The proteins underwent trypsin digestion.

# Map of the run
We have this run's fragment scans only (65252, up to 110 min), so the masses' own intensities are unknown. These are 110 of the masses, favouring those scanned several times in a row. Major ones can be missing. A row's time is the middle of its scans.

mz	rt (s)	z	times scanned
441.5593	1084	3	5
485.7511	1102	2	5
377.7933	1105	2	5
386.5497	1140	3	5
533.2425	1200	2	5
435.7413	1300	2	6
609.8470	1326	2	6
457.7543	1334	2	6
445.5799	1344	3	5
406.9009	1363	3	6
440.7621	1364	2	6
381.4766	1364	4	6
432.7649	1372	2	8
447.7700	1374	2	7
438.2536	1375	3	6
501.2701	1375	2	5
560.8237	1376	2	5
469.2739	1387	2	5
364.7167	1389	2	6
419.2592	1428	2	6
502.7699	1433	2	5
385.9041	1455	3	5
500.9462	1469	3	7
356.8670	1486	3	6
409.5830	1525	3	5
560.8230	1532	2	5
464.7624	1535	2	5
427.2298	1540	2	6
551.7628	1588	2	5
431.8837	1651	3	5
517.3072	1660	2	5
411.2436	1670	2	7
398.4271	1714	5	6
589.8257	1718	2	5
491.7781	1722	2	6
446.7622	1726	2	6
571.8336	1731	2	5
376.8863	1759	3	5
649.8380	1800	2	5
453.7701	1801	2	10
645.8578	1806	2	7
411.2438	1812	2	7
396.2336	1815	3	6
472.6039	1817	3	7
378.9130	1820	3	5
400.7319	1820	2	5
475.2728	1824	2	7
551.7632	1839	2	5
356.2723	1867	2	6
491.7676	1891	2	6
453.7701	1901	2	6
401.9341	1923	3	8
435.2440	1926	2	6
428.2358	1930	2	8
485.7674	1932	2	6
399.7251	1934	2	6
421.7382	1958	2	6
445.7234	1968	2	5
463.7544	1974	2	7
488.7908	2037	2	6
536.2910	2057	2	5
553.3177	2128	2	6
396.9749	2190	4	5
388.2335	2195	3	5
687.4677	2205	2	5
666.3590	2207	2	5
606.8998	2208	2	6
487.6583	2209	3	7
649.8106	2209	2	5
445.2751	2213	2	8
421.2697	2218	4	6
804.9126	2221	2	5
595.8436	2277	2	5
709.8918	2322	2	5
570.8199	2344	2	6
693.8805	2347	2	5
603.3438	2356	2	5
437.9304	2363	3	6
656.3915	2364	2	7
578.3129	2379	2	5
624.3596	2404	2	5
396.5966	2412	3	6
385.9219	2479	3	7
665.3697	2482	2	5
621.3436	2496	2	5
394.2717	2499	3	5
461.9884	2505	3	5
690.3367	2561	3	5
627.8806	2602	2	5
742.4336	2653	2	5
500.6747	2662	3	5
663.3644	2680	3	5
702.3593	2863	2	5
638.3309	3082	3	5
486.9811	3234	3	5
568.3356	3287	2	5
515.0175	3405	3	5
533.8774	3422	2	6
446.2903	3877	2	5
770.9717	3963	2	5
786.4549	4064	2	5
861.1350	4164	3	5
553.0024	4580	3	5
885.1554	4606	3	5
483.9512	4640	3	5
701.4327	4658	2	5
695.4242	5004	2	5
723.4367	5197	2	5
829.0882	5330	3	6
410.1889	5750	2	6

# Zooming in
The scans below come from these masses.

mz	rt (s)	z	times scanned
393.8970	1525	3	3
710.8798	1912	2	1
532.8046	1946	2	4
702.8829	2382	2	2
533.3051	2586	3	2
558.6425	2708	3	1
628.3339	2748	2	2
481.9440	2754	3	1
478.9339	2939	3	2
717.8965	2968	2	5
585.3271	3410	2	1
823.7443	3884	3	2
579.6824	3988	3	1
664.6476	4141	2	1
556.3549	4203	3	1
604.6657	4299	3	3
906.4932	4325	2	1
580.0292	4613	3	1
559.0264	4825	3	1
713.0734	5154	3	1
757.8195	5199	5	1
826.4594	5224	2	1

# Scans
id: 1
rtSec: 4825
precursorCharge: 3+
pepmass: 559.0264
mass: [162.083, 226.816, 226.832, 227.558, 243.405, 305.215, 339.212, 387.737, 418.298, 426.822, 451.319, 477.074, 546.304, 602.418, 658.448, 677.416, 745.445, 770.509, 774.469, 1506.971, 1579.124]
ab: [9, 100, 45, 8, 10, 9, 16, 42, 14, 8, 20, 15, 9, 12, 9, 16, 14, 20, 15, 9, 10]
Best hit: (+304.21)-LIAVSLPPEK(+304.21), probability 90%
Peak assignments:
mz,ion
387.737,y4 2+
770.509,b5-H2O
451.319,y1
677.416,y3
339.212,y3 2+
774.469,y4
418.298,b1
602.418,b3
305.215,intact tag

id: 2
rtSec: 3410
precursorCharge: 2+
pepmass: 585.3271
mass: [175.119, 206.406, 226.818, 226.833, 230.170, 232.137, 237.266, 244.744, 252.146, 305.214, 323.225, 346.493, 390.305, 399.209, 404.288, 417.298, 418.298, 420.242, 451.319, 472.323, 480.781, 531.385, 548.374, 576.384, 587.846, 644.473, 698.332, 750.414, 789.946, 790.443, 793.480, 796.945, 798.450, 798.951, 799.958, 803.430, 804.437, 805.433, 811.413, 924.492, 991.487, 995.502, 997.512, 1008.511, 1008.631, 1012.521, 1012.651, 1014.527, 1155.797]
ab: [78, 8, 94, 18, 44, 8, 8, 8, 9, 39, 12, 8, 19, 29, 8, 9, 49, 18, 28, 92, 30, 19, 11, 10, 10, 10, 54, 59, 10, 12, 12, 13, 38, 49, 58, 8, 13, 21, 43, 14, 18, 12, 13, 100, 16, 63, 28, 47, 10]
Best hit: (+304.21)-DYDLIAR, probability 90%
Peak assignments:
mz,ion
472.323,y4
175.119,y1
750.414,y6
698.332,b3
811.413,b4
305.214,intact tag
420.242,b1
924.492,b5

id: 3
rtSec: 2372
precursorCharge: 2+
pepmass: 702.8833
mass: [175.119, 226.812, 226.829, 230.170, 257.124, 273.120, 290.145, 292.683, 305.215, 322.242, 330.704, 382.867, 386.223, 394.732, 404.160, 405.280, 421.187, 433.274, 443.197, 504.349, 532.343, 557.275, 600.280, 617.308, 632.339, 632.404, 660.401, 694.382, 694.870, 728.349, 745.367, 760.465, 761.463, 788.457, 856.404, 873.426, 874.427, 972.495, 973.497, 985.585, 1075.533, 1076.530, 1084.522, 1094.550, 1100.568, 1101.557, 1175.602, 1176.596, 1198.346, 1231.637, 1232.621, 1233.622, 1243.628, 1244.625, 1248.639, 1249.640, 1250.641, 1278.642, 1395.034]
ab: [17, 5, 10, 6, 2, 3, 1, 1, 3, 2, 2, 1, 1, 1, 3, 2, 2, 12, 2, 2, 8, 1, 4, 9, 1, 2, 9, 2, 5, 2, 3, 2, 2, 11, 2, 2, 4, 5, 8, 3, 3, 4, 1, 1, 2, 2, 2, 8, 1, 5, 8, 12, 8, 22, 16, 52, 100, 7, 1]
Best hit: (+304.21)-QVQQPVMDR, probability 99%
Peak assignments:
mz,ion
175.119,y1
433.274,b1
788.457,b4
660.401,b3
617.308,y5
532.343,b2
972.495,y8
600.280,y5-NH3
305.215,intact tag
273.120,y2-NH3
745.367,y6
404.160,y3-NH3
873.426,y7
504.349,a2
760.465,a4
856.404,y7-NH3
443.197,internal-PVMD
421.187,y3
632.404,a3
405.280,a1
290.145,y2

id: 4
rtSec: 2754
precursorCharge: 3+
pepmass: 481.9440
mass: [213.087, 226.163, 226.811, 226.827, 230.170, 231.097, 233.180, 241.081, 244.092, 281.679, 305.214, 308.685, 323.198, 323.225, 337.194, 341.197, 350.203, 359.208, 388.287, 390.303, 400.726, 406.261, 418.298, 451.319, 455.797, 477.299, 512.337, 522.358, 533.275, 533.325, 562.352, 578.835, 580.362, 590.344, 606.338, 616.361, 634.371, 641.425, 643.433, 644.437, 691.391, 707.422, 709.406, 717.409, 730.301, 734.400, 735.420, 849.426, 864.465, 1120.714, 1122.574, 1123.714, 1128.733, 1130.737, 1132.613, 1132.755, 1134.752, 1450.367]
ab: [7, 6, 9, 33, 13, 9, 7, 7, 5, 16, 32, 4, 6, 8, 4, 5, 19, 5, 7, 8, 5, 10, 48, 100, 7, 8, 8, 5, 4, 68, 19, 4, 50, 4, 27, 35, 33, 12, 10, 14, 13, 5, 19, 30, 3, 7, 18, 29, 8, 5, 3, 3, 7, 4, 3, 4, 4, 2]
Best hit: (+304.21)-IDTTEEK(+304.21), probability 99%
Peak assignments:
mz,ion
451.319,y1
533.325,b2
580.362,y2
418.298,b1
616.361,b3-H2O
634.371,b3
305.214,intact tag
717.409,b4-H2O
709.406,y3
562.352,y2-H2O
735.420,b4
281.679,y2-H2O 2+
691.391,y3-H2O
231.097,internal-TE
390.303,a1
864.465,b5
213.087,internal-TE-H2O
226.163,y1 2+
707.422,a4

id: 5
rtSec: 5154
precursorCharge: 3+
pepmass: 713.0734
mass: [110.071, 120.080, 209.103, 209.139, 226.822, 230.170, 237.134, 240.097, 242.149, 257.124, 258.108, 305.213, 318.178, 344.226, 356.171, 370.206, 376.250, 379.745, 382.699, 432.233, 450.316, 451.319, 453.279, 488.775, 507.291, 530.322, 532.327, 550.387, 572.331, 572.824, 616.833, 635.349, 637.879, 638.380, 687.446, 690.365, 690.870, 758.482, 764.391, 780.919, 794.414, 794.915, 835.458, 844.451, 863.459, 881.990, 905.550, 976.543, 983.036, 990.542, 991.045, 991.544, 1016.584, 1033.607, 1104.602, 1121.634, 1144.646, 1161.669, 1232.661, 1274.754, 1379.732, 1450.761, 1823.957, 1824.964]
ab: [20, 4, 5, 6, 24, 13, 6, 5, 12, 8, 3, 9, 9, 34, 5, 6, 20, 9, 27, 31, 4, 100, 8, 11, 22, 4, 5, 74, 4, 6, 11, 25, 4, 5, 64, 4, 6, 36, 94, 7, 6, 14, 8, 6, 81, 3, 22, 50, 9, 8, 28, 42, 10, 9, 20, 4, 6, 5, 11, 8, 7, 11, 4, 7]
Best hit: (+304.21)-AMQEVLQQFAHVK(+304.21), probability 99%
Peak assignments:
mz,ion
451.319,y1
764.391,b4
863.459,b5
550.387,y2
687.446,y3
976.543,b6
758.482,y4
344.226,y3 2+
635.349,b3
507.291,b2
905.550,y5
1104.602,b7
110.071,immonium H
376.250,b1
242.149,internal-LQ
1232.661,b8
1450.761,b10
1016.584,y6-NH3
1033.607,y6
305.213,intact tag
379.745,y4 2+
453.279,y5 2+
1274.754,y8
257.124,internal-QQ
1379.732,b9
1144.646,y7-NH3
794.414,b11 2+
209.139,internal-HV-CO
370.206,internal-LQQ
572.824,y7-NH3 2+
237.134,internal-HV
638.380,y8 2+ iso1
1161.669,y7
356.171,internal-FAH
209.103,internal-AH
240.097,internal-QE-H2O
120.080,immonium F
637.879,y8 2+
258.108,internal-QE

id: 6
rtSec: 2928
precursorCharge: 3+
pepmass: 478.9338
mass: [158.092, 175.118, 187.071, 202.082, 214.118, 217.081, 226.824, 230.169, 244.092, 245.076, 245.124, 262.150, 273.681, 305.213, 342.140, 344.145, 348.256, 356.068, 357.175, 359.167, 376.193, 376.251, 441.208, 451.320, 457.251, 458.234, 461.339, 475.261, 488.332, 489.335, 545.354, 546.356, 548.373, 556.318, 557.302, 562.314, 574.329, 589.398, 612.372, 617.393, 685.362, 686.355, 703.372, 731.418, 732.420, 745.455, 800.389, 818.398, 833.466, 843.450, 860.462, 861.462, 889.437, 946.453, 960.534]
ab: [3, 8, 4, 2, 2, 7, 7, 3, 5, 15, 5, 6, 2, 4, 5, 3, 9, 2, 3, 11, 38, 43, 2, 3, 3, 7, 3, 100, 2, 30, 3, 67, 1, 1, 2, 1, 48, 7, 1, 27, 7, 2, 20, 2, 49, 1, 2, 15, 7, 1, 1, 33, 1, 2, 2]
Best hit: (+304.21)-ALGADEVVNSR, probability 99%
Peak assignments:
mz,ion
475.261,y4
546.356,b3
732.420,b5
574.329,y5
376.251,b1
376.193,y3
861.462,b6
489.335,b2
617.393,b4
703.372,y6
245.076,internal-DE
818.398,y7
359.167,y3-NH3
348.256,a1
175.118,y1
685.362,y6-H2O
589.398,a4
833.466,a6
217.081,internal-DE-CO
458.234,y4-NH3
262.150,y2
245.124,y2-NH3
244.092,internal-GAD
305.213,intact tag
187.071,internal-AD
457.251,y4-H2O
461.339,a2
158.092,y1-NH3
357.175,internal-LGAD
344.145,internal-DEV
946.453,y9
214.118,internal-VN
557.302,y5-NH3
202.082,internal-NS
800.389,y7-H2O
960.534,b7
556.318,y5-H2O
889.437,y8
843.450,b6-H2O

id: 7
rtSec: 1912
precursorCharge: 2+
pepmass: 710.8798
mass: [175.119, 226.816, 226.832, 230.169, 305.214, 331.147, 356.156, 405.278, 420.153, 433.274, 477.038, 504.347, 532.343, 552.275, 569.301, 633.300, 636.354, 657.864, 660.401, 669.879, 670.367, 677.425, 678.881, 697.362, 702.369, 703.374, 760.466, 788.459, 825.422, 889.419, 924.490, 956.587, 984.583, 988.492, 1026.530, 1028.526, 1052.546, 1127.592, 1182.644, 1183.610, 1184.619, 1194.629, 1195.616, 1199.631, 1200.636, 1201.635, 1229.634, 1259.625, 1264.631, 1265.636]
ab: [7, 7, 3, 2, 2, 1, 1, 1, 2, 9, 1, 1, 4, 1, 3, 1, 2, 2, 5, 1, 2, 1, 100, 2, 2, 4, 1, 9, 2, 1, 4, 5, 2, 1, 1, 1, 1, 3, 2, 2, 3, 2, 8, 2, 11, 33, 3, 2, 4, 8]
Relative to scan 3, this peptide measures about 15.99 Da heavier. Shared peaks include that scan's b1, b2, b3, b4 and y1. Shifted by that mass: scan 3's y5 to 633.300, y7 to 889.419, y8 to 988.492.
Best hit: (+304.21)-QVQQPVM(+15.99)DR, probability 99%
Peak assignments:
mz,ion
678.881,precursor-CH4SO 2+
788.459,b4
433.274,b1
175.119,y1
660.401,b3
956.587,a6
532.343,b2
924.490,y8-CH4SO
569.301,y5-CH4SO
984.583,b6
1182.644,b8-CH4SO
825.422,y7-CH4SO
305.214,intact tag
697.362,y6-CH4SO
702.369,precursor-NH3 2+
420.153,y3-NH3
633.300,y5
504.347,a2
405.278,a1
988.492,y8
760.466,a4
889.419,y7

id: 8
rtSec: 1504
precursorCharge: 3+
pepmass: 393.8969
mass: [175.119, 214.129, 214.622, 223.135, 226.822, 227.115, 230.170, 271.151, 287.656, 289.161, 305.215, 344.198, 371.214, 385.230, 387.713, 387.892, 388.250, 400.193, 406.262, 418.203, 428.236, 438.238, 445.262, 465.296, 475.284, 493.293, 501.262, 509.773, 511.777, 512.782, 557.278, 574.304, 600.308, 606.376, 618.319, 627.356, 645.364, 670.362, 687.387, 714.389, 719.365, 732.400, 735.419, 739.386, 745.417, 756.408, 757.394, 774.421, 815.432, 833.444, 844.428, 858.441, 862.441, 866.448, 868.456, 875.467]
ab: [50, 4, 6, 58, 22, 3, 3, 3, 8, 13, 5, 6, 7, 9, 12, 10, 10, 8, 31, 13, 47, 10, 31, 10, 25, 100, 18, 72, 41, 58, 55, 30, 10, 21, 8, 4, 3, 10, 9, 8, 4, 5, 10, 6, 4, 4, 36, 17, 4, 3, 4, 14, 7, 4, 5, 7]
Best hit: (+304.21)-TSIEGGRR, probability 99%
Peak assignments:
mz,ion
493.293,b2
223.135,y4 2+
557.278,y5-NH3
175.119,y1
428.236,y4-NH3
757.394,y7-NH3
445.262,y4
406.262,b1
574.304,y5
475.284,b2-H2O
606.376,b3
774.421,y7
387.713,y7 2+
387.892,precursor-H2O 3+
670.362,y6-NH3
735.419,b4
465.296,a2
687.387,y6
400.193,internal-EGGR
287.656,y5 2+
371.214,y3-NH3
344.198,y6 2+
214.622,y4-NH3 2+
305.215,intact tag
756.408,y7-H2O
214.129,internal-GR
271.151,internal-GGR

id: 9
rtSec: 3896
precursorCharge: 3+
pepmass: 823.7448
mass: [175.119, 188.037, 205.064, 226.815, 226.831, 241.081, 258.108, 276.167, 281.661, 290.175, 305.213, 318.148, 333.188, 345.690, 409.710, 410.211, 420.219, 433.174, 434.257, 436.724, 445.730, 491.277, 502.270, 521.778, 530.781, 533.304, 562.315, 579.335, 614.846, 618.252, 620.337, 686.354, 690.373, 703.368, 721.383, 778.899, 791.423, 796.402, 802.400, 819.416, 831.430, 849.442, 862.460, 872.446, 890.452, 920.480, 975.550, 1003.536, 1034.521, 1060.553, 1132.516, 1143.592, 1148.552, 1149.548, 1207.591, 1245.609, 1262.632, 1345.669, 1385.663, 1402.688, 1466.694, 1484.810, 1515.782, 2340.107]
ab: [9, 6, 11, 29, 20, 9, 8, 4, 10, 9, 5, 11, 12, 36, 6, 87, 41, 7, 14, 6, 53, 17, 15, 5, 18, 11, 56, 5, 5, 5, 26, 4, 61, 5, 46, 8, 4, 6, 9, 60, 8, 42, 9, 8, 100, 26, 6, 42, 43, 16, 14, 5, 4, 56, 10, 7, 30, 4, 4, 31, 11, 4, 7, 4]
Best hit: (+304.21)-EGAQEALGM(+15.99)LDNAQTSISGTR, probability 99%
Peak assignments:
mz,ion
890.452,b6
690.373,b4
819.416,b5
562.315,b3
1149.548,y11
721.383,y7
1034.521,y10
1003.536,b7
849.442,y8
420.219,y4
1402.688,y14-CH4SO
1262.632,y12
920.480,y9
620.337,y6
491.277,b2
1060.553,b8
1132.516,y11-NH3
434.257,b1
333.188,y3
1466.694,y14
318.148,internal-LGM(+15.99)
533.304,y5
205.064,internal-GM(+15.99)
1207.591,b9
175.119,y1
862.460,a6
258.108,internal-QE
831.430,y8-H2O
872.446,b6-H2O
433.174,internal-GM(+15.99)LD
1245.609,y12-NH3
1515.782,y15-CH4SO
305.213,intact tag
1143.592,b9-CH4SO
703.368,y7-H2O
791.423,a5
276.167,y2
1345.669,y13-CH4SO

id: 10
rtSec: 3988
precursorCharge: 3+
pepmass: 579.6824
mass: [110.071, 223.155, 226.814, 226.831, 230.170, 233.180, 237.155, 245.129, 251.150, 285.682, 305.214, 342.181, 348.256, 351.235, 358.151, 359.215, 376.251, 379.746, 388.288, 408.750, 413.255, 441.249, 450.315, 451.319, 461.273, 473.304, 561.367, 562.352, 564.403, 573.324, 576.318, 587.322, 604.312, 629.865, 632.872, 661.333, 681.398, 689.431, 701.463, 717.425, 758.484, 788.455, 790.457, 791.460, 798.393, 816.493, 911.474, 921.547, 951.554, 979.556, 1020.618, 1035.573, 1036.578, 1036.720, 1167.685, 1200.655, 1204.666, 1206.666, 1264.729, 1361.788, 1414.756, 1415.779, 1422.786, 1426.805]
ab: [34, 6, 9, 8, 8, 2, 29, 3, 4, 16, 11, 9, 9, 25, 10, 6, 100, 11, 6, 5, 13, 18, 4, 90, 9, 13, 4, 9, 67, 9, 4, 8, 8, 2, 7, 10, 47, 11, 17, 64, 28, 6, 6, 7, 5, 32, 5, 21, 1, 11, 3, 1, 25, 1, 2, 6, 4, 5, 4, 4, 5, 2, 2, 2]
Best hit: (+304.21)-APPFVYGHIK(+304.21), probability 99%
Peak assignments:
mz,ion
376.251,b1
451.319,y1
564.403,y2
717.425,b4
681.398,y9 2+
110.071,immonium H
816.493,b5
758.484,y4
351.235,y3 2+
1036.578,b7
921.547,y5
441.249,internal-PPFV
701.463,y3
473.304,b2
689.431,a4
305.214,intact tag
379.746,y4 2+
979.556,b6
661.333,internal-PPFVYG
358.151,internal-YGH
348.256,a1
342.181,internal-PPF
461.273,y5 2+
587.322,b8 2+
604.312,internal-PPFVY
632.872,y8 2+
223.155,internal-HI-CO
251.150,internal-HI
1264.729,y8
1361.788,y9
1020.618,y6
245.129,internal-PF
1167.685,y7

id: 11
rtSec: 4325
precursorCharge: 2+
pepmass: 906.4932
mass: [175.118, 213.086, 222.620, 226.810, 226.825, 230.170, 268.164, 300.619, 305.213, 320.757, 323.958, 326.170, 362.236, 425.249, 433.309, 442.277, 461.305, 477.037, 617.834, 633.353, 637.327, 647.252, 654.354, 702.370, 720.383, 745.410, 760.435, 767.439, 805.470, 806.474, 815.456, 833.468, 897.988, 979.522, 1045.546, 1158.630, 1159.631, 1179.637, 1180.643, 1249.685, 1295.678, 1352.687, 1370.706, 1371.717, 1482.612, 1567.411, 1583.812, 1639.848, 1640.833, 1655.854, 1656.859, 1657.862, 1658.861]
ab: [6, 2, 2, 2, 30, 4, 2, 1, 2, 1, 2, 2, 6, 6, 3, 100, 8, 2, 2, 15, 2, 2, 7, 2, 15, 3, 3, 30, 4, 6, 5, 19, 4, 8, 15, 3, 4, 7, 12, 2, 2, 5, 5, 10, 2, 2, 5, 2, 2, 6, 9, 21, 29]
Best hit: (+304.21)-GVGN(+0.98)SIPDIPDPVAR, probability 98%
Peak assignments:
mz,ion
442.277,y4
767.439,y7
833.468,b6
633.353,b4
1045.546,b8
720.383,b5
979.522,y9
461.305,b2
1179.637,y11
654.354,y6
362.236,b1
425.249,y4-NH3
175.118,y1
1370.706,b11
815.456,b6-H2O
1159.631,b9 iso1
805.470,a6
897.988,precursor-NH3 2+
1158.630,b9
433.309,a2
213.086,internal-PD
702.370,b5-H2O
268.164,internal-PVA
326.170,internal-IPD
305.213,intact tag
637.327,y6-NH3

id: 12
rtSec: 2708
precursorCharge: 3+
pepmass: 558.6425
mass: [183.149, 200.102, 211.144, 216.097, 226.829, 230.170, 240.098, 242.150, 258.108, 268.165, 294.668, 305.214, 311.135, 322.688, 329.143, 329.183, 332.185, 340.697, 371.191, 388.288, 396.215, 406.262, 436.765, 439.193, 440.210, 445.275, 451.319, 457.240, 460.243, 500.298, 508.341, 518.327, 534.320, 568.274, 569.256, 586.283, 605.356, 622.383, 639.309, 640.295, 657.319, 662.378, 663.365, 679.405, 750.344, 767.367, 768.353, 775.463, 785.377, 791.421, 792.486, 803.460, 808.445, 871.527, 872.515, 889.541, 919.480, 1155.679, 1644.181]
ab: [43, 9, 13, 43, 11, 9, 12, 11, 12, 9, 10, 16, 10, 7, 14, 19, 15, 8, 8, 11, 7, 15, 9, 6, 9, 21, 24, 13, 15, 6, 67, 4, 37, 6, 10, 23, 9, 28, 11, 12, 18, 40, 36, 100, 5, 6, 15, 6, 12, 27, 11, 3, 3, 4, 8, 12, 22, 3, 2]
Best hit: TNLQEAQPLGNGK(+304.21), probability 99%
Peak assignments:
mz,ion
679.405,y4
508.341,y2
183.149,internal-PL-CO
216.097,b2
662.378,y4-NH3
622.383,y3
451.319,y1
586.283,b5
445.275,y6 2+
329.183,b3
657.319,b6
305.214,intact tag
768.353,b7-NH3
329.143,internal-QEA
457.240,b4
211.144,internal-PL
258.108,internal-QE
785.377,b7
640.295,b6-NH3
240.098,internal-QE-H2O
889.541,y6
639.309,b6-H2O
242.150,internal-LQ
792.486,y5
569.256,b5-NH3
311.135,internal-QEA-H2O
605.356,y3-NH3
440.210,b4-NH3
436.765,y6-NH3 2+
268.165,internal-PLG
200.102,internal-AQ
371.191,internal-LQE
872.515,y6-NH3
767.367,b7-H2O
568.274,b5-H2O
775.463,y5-NH3

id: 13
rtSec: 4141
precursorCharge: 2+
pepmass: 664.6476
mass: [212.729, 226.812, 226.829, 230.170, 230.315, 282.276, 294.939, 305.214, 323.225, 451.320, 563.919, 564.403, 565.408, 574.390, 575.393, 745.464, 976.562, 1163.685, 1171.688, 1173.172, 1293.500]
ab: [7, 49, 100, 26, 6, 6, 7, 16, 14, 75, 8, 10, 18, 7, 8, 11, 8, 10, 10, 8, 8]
Best hit: unassigned

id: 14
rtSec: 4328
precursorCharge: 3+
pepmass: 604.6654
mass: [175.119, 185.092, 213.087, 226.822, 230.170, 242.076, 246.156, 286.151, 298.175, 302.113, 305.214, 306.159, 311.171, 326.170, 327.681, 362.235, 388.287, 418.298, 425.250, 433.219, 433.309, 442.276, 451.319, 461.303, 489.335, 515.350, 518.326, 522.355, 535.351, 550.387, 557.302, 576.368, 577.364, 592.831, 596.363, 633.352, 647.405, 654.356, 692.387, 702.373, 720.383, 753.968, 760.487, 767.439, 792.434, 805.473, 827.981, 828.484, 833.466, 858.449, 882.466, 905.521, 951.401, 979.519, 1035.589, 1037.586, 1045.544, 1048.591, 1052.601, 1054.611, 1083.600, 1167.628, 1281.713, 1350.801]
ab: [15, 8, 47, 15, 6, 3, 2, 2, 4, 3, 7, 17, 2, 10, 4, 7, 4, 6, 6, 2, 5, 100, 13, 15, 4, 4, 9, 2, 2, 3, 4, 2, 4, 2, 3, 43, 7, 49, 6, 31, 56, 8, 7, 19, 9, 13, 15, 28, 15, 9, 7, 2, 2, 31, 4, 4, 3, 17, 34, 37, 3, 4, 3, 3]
The same neutral mass as scan 11, in a different charge state and at about the same time. Recurring here: scan 11's b5, b6, b8, y1, y4, y6, y7 and y9.
Best hit: (+304.21)-GVGN(+0.98)SIPDIPDPVAR, probability 99%
Peak assignments:
mz,ion
442.276,y4
720.383,b5
654.356,y6
213.087,internal-PD
633.352,b4
979.519,y9
702.373,b5-H2O
767.439,y7
461.303,b2
833.466,b6
175.119,y1
805.473,a6
326.170,internal-IPD
518.326,b3
185.092,internal-PD-CO
305.214,intact tag
882.466,y8
362.235,b1
692.387,a5
425.250,y4-NH3
433.309,a2
327.681,y6 2+
557.302,y5
298.175,internal-SIP
1045.544,b8
433.219,y8-NH3 2+
246.156,y2

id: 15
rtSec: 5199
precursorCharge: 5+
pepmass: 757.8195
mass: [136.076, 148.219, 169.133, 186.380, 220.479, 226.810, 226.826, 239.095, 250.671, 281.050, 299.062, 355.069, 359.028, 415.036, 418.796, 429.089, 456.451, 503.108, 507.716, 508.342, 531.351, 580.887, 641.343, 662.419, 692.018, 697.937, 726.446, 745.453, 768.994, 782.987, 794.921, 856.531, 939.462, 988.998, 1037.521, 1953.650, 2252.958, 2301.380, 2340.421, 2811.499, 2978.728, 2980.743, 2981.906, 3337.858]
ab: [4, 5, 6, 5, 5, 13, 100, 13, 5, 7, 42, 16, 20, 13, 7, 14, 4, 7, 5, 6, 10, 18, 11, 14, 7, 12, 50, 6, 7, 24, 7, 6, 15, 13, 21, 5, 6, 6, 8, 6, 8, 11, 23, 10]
Best hit: (+304.21)-VK(+304.21)PQVYAGLFPVSSDDYEAFRDALGK(+304.21), probability 90%
Peak assignments:
mz,ion
726.446,b8 2+
782.987,b9 2+
1037.521,y16 2+
580.887,b5 2+
939.462,y14 2+
662.419,b6 2+
988.998,y15 2+
697.937,b7 2+
531.351,b4 2+
692.018,y16 3+
418.796,b2 2+
794.921,y11 2+
508.342,y2
856.531,b10 2+
136.076,immonium Y

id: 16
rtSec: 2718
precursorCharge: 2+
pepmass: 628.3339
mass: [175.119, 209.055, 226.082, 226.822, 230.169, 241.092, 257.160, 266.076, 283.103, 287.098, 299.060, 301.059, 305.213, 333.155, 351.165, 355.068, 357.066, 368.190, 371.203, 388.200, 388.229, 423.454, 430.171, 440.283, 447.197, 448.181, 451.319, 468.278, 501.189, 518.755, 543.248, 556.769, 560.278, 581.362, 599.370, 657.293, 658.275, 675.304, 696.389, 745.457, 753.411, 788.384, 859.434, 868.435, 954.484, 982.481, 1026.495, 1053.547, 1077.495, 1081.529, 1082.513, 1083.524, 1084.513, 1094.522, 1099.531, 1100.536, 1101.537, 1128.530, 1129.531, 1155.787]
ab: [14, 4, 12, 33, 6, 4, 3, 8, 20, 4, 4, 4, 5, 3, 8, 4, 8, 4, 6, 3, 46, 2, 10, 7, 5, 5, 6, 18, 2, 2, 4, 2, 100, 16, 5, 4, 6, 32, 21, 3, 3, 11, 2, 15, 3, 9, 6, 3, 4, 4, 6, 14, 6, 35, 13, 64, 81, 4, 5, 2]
Best hit: no peptide assigned

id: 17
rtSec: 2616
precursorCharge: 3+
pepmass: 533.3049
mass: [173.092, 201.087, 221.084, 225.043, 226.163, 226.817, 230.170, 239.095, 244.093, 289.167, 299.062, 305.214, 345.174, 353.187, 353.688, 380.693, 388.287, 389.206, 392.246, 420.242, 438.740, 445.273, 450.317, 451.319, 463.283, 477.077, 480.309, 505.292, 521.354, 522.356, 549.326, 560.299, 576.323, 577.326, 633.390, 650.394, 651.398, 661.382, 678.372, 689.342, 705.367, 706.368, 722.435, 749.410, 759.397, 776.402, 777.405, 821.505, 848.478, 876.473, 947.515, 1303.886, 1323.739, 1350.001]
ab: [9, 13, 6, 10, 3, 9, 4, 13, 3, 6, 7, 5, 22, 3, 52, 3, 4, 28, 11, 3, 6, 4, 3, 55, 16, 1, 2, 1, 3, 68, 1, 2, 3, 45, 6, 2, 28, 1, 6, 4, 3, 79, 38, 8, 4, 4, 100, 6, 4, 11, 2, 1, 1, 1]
Best hit: (+304.21)-SANEAVAEAK(+304.21), probability 99%
Peak assignments:
mz,ion
777.405,b5
706.368,b4
522.356,y2
451.319,y1
577.326,b3
722.435,y4
651.398,y3
463.283,b2
201.087,internal-EA
392.246,b1
876.473,b6
173.092,internal-EA-CO
749.410,a5
678.372,a4
821.505,y5
633.390,y3-H2O
305.214,intact tag
759.397,b5-H2O
689.342,b4-NH3
445.273,b2-H2O
848.478,a6
226.163,y1 2+
244.093,internal-NE
947.515,b7
560.299,b3-NH3
549.326,a3

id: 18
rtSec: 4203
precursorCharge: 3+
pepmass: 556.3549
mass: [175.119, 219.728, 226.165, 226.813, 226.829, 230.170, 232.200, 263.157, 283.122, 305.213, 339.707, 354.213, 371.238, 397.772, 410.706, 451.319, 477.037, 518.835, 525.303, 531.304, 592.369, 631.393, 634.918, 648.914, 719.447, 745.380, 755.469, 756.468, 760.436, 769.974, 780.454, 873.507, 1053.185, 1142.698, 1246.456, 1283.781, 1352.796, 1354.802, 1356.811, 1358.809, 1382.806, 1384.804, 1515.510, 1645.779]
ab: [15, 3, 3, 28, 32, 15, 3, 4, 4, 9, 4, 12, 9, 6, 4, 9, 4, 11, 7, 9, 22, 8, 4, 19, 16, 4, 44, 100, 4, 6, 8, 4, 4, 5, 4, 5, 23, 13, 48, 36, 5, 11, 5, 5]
Best hit: (+304.21)-GK(+304.21)IEFLPVR, probability 99%
Peak assignments:
mz,ion
592.369,b5 2+
648.914,b6 2+
175.119,y1
354.213,y3-NH3
518.835,b4 2+
371.238,y3
305.213,intact tag
631.393,y5
397.772,b2 2+
873.507,y7
760.436,y6

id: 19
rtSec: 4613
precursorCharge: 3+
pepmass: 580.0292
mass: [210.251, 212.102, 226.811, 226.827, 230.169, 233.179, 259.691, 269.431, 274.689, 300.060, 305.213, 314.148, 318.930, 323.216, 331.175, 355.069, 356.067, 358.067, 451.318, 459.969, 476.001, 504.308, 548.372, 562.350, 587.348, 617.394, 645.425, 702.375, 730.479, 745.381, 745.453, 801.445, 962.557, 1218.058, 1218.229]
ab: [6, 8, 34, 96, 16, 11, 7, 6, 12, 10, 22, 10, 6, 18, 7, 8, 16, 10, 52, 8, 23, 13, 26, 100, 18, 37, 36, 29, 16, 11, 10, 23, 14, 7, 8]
Best hit: (+304.21)-AQLLYSIPPK(+304.21), probability 90%
Peak assignments:
mz,ion
451.318,y1
617.394,b3
645.425,y3
548.372,y2
305.213,intact tag
323.216,y3 2+
730.479,b4
962.557,b6-H2O
504.308,b2
274.689,y2 2+

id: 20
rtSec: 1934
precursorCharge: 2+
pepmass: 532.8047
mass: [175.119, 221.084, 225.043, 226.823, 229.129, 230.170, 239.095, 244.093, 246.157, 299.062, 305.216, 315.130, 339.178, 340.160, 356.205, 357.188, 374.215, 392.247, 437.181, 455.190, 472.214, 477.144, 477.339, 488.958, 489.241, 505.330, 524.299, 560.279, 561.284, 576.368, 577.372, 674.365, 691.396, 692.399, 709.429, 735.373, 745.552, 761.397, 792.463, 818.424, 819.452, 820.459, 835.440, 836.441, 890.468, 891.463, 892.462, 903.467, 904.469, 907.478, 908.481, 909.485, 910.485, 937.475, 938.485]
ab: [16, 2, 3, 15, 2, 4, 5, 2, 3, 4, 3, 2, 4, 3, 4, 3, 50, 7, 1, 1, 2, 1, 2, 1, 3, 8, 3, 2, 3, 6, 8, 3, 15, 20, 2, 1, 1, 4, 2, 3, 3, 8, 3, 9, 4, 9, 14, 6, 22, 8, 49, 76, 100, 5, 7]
Best hit: (+304.21)-SIADQAR, probability 99%
Peak assignments:
mz,ion
374.215,y3
175.119,y1
691.396,b4
505.330,b2
392.247,b1
576.368,b3
356.205,y3-H2O
357.188,y3-NH3
246.157,y2
819.452,b5
489.241,y4
305.216,intact tag
229.129,y2-NH3
472.214,y4-NH3
560.279,y5
315.130,internal-ADQ
477.339,a2

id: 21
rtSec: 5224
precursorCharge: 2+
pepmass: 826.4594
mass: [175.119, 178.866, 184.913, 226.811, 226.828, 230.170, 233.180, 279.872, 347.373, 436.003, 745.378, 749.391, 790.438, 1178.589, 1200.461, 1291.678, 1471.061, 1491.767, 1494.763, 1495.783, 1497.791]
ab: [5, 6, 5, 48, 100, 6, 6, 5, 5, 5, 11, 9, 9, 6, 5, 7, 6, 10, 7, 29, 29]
Best hit: unknown

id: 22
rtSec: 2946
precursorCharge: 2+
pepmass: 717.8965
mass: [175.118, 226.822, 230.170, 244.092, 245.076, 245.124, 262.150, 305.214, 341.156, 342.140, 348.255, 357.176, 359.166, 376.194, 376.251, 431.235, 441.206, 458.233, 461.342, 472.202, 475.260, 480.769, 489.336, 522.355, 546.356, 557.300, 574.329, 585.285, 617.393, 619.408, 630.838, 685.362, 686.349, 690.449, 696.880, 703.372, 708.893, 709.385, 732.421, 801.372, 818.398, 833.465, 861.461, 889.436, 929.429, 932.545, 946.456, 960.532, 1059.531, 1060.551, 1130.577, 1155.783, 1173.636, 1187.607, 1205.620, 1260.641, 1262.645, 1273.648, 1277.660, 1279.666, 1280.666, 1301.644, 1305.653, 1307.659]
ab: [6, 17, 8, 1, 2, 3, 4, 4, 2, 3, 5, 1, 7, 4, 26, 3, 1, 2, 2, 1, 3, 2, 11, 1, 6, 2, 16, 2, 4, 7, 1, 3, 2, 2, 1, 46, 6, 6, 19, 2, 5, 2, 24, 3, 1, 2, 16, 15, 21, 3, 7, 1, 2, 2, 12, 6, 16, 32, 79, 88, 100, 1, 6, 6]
Same neutral mass as scan 6, in a different charge state and at about the same time. Shared peaks include scan 6's y2, y3, y4, y5, y6, y7, y8 and y9.
Best hit: (+304.21)-ALGADEVVNSR, probability 99%
Peak assignments:
mz,ion
703.372,y6
376.251,b1
861.461,b6
1059.531,y10
732.421,b5
574.329,y5
946.456,y9
960.532,b7
489.336,b2
359.166,y3-NH3
708.893,precursor-H2O 2+
709.385,precursor-NH3 2+
175.118,y1
546.356,b3
818.398,y7
348.255,a1
305.214,intact tag
376.194,y3
617.393,b4
262.150,y2
245.124,y2-NH3
475.260,y4
889.436,y8
685.362,y6-H2O
458.233,y4-NH3
461.342,a2
1173.636,b9
686.349,y6-NH3
557.300,y5-NH3
801.372,y7-NH3
833.465,a6
929.429,y9-NH3
357.176,internal-LGAD
244.092,internal-GAD

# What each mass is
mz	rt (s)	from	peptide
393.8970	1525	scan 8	(+304.21)-TSIEGGRR
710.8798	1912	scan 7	(+304.21)-QVQQPVM(+15.99)DR
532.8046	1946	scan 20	(+304.21)-SIADQAR
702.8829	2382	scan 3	(+304.21)-QVQQPVMDR
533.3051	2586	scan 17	(+304.21)-SANEAVAEAK(+304.21)
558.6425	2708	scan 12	TNLQEAQPLGNGK(+304.21)
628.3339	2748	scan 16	unassigned
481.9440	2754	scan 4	(+304.21)-IDTTEEK(+304.21)
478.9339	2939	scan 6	(+304.21)-ALGADEVVNSR
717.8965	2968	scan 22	(+304.21)-ALGADEVVNSR
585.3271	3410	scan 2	(+304.21)-DYDLIAR
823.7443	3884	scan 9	(+304.21)-EGAQEALGM(+15.99)LDNAQTSISGTR
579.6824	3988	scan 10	(+304.21)-APPFVYGHIK(+304.21)
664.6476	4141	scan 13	unassigned
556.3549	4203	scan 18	(+304.21)-GK(+304.21)IEFLPVR
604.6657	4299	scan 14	(+304.21)-GVGN(+0.98)SIPDIPDPVAR
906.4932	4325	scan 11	(+304.21)-GVGN(+0.98)SIPDIPDPVAR
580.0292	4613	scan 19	(+304.21)-AQLLYSIPPK(+304.21)
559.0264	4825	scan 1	(+304.21)-LIAVSLPPEK(+304.21)
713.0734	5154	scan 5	(+304.21)-AMQEVLQQFAHVK(+304.21)
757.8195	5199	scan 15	(+304.21)-VK(+304.21)PQVYAGLFPVSSDDYEAFRDALGK(+304.21)
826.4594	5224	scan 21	unassigned